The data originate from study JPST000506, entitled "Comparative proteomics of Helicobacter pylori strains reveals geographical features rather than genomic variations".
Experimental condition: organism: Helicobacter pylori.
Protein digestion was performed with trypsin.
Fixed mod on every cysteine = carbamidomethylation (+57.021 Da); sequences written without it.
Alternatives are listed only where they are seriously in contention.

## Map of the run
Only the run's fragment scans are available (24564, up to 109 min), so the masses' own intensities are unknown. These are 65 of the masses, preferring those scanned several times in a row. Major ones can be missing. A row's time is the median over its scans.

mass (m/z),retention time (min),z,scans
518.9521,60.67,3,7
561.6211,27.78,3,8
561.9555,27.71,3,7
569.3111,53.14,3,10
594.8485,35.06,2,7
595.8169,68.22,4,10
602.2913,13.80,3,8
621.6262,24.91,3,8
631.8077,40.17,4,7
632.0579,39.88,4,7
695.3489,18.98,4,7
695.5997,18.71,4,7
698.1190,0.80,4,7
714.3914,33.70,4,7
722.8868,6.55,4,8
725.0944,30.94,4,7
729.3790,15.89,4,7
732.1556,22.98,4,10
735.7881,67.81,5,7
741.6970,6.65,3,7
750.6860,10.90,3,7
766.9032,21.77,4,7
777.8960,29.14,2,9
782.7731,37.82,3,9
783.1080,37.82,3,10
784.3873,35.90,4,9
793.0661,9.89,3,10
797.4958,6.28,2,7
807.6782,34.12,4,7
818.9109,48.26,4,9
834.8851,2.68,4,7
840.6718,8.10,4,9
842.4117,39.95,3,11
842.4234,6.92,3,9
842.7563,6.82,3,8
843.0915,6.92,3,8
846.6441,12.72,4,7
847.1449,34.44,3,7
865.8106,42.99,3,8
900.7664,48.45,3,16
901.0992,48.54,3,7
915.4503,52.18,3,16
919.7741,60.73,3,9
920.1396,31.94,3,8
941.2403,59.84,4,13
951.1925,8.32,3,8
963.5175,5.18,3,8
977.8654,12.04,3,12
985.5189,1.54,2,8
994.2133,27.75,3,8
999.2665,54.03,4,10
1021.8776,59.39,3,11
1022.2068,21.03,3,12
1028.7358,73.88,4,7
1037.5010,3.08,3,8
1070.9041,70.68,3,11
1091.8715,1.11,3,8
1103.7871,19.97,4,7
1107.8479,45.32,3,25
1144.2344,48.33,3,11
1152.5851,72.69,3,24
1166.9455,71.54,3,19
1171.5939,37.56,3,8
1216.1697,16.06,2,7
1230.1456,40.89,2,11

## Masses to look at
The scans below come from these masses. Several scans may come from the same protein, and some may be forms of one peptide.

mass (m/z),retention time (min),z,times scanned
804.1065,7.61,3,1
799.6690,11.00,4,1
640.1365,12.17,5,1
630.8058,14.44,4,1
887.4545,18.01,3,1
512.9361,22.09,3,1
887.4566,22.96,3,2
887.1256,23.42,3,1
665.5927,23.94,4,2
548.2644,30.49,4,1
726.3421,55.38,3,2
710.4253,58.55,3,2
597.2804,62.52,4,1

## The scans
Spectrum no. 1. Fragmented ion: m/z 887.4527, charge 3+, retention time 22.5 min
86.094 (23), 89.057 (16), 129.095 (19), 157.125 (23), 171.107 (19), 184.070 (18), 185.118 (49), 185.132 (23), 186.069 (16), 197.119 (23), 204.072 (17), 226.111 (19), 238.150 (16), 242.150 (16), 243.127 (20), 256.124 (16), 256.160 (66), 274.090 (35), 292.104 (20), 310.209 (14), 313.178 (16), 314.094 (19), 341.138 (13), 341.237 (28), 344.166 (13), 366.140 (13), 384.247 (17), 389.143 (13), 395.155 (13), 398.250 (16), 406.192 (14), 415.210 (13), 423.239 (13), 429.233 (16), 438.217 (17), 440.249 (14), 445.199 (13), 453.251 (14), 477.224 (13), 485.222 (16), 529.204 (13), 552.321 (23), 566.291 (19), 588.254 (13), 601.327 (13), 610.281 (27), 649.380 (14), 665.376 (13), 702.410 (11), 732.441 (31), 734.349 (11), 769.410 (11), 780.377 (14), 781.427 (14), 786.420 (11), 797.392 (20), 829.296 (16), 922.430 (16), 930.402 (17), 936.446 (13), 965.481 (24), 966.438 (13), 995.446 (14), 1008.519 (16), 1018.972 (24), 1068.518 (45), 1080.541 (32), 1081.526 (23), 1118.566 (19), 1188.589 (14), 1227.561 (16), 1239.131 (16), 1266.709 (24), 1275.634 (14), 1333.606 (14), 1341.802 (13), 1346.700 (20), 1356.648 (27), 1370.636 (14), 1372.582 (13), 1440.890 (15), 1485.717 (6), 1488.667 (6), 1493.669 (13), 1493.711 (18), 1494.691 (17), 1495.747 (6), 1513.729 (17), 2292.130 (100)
Candidate: LAALGVVDSEIVHEFN[Deamidated]ANDLEYLK - speculative, 30%; alternatively LAALGVVDSEIVHEFNAN[Deamidated]DLEYLK - speculative, 25%
What each peak is under the best match:
  665.376 y5
  965.481 y8
  1080.541 y9
  1356.648 y11
  1493.711 y12
  1018.972 y17++
  1068.518 y18++
  2292.130 y20
  185.132 b2
  86.094 immonium L/I

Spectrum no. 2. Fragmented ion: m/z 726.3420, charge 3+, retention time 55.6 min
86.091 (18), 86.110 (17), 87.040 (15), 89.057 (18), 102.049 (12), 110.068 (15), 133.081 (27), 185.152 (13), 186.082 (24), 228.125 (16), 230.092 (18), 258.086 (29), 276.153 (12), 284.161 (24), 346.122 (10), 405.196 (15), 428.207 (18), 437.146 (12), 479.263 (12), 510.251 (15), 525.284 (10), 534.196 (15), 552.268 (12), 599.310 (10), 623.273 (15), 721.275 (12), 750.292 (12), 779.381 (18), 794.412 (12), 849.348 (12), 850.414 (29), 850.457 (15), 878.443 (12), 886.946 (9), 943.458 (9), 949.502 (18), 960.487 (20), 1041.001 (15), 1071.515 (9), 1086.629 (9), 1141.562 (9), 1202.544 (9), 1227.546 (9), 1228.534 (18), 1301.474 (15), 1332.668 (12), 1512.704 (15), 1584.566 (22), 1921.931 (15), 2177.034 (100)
Candidate: PCFESEVLEHVANLFEEK - firm, 99%
What each peak is:
  276.153 y2
  405.196 y3
  552.268 y4
  779.381 y6
  850.414 y7
  949.502 y8
  886.946 y15++
  960.487 y16++
  258.086 b2
  534.196 b4
  849.348 b7
  1228.534 b10
  1512.704 b13
  599.310 y10-H2O++
  230.092 a2
  2177.034 precursor
  346.122 int(ESE)
  479.263 int(VLEH)
  110.068 immonium H

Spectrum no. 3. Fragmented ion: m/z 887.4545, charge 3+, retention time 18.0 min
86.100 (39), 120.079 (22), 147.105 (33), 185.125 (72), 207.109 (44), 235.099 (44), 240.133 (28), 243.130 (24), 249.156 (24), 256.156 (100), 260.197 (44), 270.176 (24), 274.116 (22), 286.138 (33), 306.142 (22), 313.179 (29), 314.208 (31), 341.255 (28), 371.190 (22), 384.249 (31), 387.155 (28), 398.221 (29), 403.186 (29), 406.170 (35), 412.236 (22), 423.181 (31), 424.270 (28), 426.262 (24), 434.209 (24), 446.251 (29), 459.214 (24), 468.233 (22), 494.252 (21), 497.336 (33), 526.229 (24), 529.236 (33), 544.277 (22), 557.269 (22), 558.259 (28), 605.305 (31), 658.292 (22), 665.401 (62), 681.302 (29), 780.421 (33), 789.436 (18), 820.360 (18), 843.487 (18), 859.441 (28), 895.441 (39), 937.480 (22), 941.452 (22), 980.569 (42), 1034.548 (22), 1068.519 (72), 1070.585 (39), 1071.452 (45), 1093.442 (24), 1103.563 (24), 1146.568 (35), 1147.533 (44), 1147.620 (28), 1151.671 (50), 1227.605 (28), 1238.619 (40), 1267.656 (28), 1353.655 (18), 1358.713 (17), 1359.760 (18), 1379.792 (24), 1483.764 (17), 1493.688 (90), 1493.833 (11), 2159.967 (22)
Candidate: LAALGVVDSEIVHEFNAN[Deamidated]DLEYLK - good, 85%
What each peak is:
  260.197 y2
  780.421 y6
  895.441 y7
  1227.605 y10
  1493.688 y12
  1068.519 y18++
  1146.568 y20++
  1238.619 y22++
  185.125 b2
  605.305 y10-H2O++
  937.480 b10-H2O
  120.079 immonium F

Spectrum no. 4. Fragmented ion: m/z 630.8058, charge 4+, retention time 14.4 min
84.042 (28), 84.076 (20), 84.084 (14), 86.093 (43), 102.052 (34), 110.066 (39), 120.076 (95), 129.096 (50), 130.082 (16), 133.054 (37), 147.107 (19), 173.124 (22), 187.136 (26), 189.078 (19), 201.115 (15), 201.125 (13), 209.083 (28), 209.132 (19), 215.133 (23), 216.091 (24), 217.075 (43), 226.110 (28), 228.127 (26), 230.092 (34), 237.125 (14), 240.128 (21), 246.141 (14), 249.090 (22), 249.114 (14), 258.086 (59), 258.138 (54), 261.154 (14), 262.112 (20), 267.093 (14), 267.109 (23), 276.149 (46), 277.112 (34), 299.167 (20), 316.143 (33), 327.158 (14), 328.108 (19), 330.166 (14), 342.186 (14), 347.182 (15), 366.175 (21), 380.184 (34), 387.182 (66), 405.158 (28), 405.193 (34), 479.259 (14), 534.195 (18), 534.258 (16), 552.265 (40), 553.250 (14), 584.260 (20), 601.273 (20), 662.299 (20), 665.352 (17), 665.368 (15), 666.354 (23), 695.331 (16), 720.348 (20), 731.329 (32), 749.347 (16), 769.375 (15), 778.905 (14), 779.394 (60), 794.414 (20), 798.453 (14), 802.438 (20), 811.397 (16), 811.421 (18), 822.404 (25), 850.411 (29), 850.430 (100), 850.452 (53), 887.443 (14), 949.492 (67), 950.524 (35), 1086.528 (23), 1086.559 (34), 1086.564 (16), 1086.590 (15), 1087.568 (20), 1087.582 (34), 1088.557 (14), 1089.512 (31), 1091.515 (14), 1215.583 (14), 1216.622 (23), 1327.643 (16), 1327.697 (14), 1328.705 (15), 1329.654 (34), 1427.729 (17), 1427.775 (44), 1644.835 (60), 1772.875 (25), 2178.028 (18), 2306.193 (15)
Relative to scan 2, this peptide measures about 343.19 Da heavier. Shared peaks include scan 2's y3, y4, y6, y7 and y8. Shifted by that mass: that scan's b2 to 601.273 (b5 here).
Candidate: TNKPCFESEVLEHVANLFEEK - firm, 99%
What each peak is:
  405.193 y3
  552.265 y4
  665.352 y5
  779.394 y6
  850.430 y7
  949.492 y8
  1086.559 y9
  1215.583 y10
  1328.705 y11
  1427.775 y12
  778.905 y13++
  822.404 y14++
  1772.875 y15
  601.273 b5
  387.182 y3-H2O
  534.258 y4-H2O
  584.260 b5-NH3
  731.329 b6-NH3
  366.175 int(EHV)
  405.158 int(PCF)
  479.259 int(VLEH)
  1087.568 y9 isotope

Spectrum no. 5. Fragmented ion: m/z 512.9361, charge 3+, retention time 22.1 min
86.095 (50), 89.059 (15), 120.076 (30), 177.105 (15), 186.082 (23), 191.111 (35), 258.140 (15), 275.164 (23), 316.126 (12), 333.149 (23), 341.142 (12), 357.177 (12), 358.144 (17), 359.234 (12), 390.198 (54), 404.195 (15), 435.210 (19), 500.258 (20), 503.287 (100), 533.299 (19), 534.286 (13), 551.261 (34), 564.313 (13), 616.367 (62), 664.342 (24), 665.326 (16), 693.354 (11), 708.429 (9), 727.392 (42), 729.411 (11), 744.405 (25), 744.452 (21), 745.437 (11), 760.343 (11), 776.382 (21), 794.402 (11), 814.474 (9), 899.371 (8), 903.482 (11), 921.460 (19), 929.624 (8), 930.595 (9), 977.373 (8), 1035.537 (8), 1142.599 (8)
Candidate: AFNAFLEQLLDQK - firm, 99%
What each peak is:
  390.198 y3
  503.287 y4
  616.367 y5
  404.195 b4
  551.261 b5
  664.342 b6
  921.460 b8
  258.140 y2-NH3
  727.392 y6-NH3
  316.126 b3-NH3
  357.177 int(LDQ)
  86.095 immonium L/I

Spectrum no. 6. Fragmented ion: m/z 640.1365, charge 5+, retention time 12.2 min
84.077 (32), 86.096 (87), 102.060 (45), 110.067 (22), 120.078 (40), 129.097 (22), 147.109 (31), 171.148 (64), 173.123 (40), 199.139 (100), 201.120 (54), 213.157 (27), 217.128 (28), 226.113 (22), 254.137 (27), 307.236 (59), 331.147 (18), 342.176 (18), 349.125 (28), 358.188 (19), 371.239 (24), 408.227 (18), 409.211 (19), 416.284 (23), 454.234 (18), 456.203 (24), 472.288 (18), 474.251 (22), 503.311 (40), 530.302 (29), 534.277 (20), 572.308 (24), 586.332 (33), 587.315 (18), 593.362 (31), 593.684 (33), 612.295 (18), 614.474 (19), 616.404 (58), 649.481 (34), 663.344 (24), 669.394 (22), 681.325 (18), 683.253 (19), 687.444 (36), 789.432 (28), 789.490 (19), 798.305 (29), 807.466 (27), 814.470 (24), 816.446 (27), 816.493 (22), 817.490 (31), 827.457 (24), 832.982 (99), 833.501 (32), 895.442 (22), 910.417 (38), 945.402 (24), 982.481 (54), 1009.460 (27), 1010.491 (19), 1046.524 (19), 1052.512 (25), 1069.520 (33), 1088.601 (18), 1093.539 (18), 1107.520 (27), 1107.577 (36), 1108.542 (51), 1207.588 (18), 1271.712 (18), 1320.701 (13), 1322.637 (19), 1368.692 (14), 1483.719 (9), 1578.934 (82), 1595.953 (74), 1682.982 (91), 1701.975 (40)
Candidate: VVVISVDEHDNIFVDDKPMNLEALSAVVK selected as M+1 - good, 85%
What each peak is:
  416.284 y4
  503.311 y5
  616.404 y6
  687.444 y7
  816.493 y8
  1271.712 y12
  1093.539 b10
  1207.588 b11
  1320.701 b12
  171.148 a2
  86.096 immonium L/I
  120.078 immonium F
  817.490 y8 isotope

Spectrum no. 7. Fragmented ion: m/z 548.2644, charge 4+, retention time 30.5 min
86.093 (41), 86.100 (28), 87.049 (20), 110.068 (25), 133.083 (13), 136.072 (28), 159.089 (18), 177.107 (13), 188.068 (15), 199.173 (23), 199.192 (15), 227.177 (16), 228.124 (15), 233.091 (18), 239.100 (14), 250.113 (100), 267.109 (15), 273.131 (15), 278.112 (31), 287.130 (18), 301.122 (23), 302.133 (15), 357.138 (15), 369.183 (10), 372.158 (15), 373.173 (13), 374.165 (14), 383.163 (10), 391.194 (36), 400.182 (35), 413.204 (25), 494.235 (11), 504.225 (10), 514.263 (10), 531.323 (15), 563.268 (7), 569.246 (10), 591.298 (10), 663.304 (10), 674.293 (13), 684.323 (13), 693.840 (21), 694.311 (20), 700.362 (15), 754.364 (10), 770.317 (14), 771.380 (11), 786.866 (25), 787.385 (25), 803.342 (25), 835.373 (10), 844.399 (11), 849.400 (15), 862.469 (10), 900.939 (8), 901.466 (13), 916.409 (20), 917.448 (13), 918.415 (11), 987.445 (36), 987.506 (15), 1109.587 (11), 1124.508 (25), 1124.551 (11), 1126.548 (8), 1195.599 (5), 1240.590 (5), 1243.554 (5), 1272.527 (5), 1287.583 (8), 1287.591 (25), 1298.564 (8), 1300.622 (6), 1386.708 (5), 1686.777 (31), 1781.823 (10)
Candidate: NYLLNWVYHALECTHEK - firm, 99%
What each peak is:
  514.263 y4
  674.293 y5
  803.342 y6
  916.409 y7
  987.445 y8
  494.235 y8++
  1124.508 y9
  1287.583 y10
  693.840 y11++
  786.866 y12++
  1686.777 y13
  278.112 b2
  391.194 b3
  835.373 y13-NH3++
  1781.823 y14-H2O
  374.165 b3-NH3
  787.385 b6-NH3
  159.089 immonium W

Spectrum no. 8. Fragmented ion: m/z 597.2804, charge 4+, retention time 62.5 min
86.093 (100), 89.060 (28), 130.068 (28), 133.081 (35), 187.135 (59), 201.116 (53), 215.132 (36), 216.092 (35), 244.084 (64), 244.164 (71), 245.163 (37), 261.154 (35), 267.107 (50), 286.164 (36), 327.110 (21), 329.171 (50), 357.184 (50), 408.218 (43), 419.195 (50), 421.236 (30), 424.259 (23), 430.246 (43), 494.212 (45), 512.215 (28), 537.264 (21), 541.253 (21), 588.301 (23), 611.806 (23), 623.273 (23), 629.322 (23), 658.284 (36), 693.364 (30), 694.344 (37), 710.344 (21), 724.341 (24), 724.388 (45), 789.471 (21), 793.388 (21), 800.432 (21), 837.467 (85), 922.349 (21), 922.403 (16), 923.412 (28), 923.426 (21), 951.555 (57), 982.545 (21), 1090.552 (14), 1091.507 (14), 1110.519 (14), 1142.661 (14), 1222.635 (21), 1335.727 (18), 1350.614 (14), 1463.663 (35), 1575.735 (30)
Candidate: unidentified

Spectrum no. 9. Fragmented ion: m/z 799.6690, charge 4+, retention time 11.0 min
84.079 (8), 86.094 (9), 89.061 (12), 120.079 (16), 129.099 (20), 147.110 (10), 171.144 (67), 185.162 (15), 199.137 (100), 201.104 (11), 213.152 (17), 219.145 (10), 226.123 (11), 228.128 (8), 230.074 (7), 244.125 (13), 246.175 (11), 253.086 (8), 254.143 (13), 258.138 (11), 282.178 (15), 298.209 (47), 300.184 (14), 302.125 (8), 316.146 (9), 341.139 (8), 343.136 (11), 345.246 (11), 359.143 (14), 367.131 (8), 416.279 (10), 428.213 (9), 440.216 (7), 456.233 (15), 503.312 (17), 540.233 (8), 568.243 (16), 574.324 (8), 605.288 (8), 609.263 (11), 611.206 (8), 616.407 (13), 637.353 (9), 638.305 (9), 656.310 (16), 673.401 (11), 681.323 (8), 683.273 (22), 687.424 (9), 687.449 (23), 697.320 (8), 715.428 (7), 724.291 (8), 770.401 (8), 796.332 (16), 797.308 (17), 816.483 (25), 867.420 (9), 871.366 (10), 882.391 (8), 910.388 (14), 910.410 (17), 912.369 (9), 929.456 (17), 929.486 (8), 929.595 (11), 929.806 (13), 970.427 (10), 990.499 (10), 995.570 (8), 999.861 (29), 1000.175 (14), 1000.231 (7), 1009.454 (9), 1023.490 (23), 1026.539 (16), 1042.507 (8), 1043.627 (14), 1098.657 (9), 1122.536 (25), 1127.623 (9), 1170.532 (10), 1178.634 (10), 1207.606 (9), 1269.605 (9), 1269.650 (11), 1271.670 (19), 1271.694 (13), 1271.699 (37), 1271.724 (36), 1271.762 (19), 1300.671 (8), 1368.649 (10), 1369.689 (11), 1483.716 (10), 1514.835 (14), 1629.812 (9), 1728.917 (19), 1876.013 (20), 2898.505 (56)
Candidate: VVVISVDEHDNIFVDDKPMNLEALSAVVK - firm, 99%
What each peak is:
  147.110 y1
  345.246 y3
  416.279 y4
  503.312 y5
  616.407 y6
  687.449 y7
  816.483 y8
  1043.627 y10
  1271.699 y12
  1514.835 y14
  1728.917 y16
  1876.013 y17
  2898.505 y26
  999.861 y27+++
  298.209 b3
  1207.606 b11
  929.486 y17-H2O++
  428.213 int(NLEA)
  456.233 int(PMNL)
  656.310 int(PMNLEA)
  86.094 immonium L/I
  120.079 immonium F

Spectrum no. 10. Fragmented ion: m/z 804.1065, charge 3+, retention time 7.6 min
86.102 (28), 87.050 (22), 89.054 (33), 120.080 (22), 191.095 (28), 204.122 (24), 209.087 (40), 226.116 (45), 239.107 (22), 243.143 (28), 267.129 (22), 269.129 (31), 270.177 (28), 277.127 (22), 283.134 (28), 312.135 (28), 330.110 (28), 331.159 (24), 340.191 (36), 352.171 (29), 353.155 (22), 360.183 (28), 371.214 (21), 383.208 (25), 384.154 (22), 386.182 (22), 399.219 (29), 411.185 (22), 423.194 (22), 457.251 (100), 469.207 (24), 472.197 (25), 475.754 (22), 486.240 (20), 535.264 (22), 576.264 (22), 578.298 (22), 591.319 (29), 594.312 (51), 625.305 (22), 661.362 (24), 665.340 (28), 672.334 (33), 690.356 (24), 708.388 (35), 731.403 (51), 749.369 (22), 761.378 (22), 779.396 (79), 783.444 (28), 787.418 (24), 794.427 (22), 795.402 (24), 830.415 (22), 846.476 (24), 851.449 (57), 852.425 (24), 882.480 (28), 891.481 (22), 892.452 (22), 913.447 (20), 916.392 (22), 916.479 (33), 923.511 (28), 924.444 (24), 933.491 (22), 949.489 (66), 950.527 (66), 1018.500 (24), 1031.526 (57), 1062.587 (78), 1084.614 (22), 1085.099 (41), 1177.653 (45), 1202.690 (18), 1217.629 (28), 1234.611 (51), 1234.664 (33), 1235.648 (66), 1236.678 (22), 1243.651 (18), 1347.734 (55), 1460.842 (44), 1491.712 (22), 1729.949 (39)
Candidate: NKSGFFIGVILGDIGINAHPNAR - firm, 99%
What each peak is:
  457.251 y4
  594.312 y5
  665.340 y6
  779.396 y7
  949.489 y9
  1062.587 y10
  1234.611 y12
  1347.734 y13
  1729.949 y17
  243.143 b2
  794.427 b7
  851.449 b8
  950.527 b9
  475.754 b9++
  731.403 b14++
  226.116 b2-NH3
  933.491 b9-NH3
  120.080 immonium F

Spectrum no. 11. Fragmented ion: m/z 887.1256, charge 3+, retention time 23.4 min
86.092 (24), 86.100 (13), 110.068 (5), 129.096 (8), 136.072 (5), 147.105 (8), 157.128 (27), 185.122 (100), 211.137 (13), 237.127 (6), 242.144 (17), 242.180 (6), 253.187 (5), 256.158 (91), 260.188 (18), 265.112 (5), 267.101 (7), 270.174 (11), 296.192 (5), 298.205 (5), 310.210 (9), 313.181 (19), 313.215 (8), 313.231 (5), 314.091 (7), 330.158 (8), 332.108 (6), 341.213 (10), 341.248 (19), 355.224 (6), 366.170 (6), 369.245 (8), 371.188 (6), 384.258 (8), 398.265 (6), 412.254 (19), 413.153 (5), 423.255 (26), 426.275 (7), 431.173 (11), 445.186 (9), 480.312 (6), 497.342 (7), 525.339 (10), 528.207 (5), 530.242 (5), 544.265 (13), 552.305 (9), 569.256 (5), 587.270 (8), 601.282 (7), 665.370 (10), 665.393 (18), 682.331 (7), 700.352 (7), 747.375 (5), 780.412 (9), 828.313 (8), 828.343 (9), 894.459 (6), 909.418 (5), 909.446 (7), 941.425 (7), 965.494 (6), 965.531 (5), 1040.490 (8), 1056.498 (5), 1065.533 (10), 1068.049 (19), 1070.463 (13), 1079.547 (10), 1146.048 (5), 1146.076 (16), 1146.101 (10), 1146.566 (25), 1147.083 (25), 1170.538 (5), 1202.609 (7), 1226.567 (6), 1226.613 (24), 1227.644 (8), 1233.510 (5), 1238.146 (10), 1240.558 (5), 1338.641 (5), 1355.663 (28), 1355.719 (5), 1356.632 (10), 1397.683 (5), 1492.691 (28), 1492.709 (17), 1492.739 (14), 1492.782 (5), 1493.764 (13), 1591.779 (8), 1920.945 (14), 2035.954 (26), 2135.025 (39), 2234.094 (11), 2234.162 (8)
Relative to scan 3, the neutral mass is about 0.99 Da lighter. Recurring here: scan 3's y6. Shifted by that mass, divided by the ion's charge: scan 3's y7 to 894.459, y10 to 1226.613, y12 to 1492.709, y20++ to 1146.076, y22++ to 1238.146.
Candidate: LAALGVVDSEIVHEFNANDLEYLK - firm, 99%
What each peak is:
  423.255 y3
  552.305 y4
  665.393 y5
  780.412 y6
  894.459 y7
  965.494 y8
  1079.547 y9
  1226.613 y10
  1355.663 y11
  1492.709 y12
  1591.779 y13
  1920.945 y16
  2035.954 y17
  2135.025 y18
  2234.094 y19
  1146.076 y20++
  1202.609 y21++
  1238.146 y22++
  369.245 b4
  426.275 b5
  525.339 b6
  1338.641 y11-NH3
  332.108 int(DSE)
  110.068 immonium H

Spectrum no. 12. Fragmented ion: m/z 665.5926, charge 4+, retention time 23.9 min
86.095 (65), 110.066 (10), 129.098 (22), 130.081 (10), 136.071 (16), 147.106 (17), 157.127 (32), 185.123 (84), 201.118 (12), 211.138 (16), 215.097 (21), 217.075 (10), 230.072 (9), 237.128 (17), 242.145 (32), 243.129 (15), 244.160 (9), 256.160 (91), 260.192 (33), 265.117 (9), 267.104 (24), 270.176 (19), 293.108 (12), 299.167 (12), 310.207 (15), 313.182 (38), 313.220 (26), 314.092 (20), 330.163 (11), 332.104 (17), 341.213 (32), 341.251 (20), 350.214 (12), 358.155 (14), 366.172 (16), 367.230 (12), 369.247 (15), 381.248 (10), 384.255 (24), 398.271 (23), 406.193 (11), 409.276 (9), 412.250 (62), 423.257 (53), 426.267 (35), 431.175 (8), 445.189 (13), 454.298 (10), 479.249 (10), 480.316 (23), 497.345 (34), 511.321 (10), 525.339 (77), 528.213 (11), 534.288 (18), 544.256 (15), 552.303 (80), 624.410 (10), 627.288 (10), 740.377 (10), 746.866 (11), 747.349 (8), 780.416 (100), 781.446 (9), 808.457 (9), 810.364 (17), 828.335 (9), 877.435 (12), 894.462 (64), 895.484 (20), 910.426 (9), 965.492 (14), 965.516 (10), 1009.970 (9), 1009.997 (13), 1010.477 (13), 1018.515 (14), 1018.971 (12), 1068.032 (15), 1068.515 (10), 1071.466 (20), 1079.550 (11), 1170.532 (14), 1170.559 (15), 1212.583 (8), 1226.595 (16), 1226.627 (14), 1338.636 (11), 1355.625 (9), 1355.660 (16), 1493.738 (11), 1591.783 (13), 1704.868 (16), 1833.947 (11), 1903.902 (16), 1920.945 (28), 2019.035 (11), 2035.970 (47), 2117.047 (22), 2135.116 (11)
Same neutral mass as scan 11, at another charge. Shared peaks include that scan's y7, y8, y9, y10, y11, y13, y16 and y17.
Candidate: LAALGVVDSEIVHEFNANDLEYLK - firm, 99%
What each peak is:
  260.192 y2
  423.257 y3
  552.303 y4
  780.416 y6
  894.462 y7
  965.492 y8
  1079.550 y9
  1226.595 y10
  1355.660 y11
  746.866 y12++
  1591.783 y13
  1704.868 y14
  1920.945 y16
  2035.970 y17
  1068.032 y18++
  369.247 b4
  426.267 b5
  525.339 b6
  624.410 b7
  534.288 y4-H2O
  877.435 y7-NH3
  1338.636 y11-NH3
  1903.902 y16-NH3
  1009.970 y17-NH3++
  2117.047 y18-H2O
  808.457 b9-H2O
  497.345 a6
  86.095 immonium L/I
  1010.477 y17-NH3++ isotope

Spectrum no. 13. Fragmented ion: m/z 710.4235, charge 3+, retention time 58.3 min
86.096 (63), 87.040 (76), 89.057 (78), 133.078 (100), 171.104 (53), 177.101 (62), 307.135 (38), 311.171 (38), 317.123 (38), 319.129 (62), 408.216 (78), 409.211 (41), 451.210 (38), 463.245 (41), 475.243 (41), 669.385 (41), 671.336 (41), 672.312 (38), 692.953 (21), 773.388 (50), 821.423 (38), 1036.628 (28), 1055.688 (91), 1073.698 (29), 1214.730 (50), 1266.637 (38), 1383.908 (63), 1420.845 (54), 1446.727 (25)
Candidate: no confident match

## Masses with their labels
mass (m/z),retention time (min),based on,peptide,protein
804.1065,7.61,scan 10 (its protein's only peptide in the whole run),NKSGFFIGVILGDIGINAHPNAR,Outer membrane beta-barrel protein (A0AAE7TSA0) (rests on one peptide)
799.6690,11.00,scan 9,VVVISVDEHDNIFVDDKPMNLEALSAVVK,a variant or close relative of exbD
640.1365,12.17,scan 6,VVVISVDEHDNIFVDDKPMNLEALSAVVK selected as M+1,a variant or close relative of exbD
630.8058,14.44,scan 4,TNKPCFESEVLEHVANLFEEK,a variant or close relative of ileS
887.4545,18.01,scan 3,LAALGVVDSEIVHEFNAN[Deamidated]DLEYLK,a variant or close relative of ileS
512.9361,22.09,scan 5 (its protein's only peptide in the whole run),AFNAFLEQLLDQK,alr (rests on one peptide)
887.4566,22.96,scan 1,LAALGVVDSEIVHEFN[Deamidated]ANDLEYLK (only a guess),"a variant or close relative of ileS, if the peptide is right"
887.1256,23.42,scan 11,LAALGVVDSEIVHEFNANDLEYLK,a variant or close relative of ileS
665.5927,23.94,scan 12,LAALGVVDSEIVHEFNANDLEYLK,a variant or close relative of ileS
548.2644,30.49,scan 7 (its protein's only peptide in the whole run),NYLLNWVYHALECTHEK,DnaJ domain protein (A0AAD1DC73) (rests on one peptide)
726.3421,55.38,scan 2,PCFESEVLEHVANLFEEK,a variant or close relative of ileS
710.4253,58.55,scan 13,unknown,-
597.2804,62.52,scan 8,unknown,-

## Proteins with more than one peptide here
- Scans 2, 3, 4, 11 and 12: 3 peptides of Isoleucine--tRNA ligase (ileS, P56456) or of its close relatives. Scan 1 may belong here too.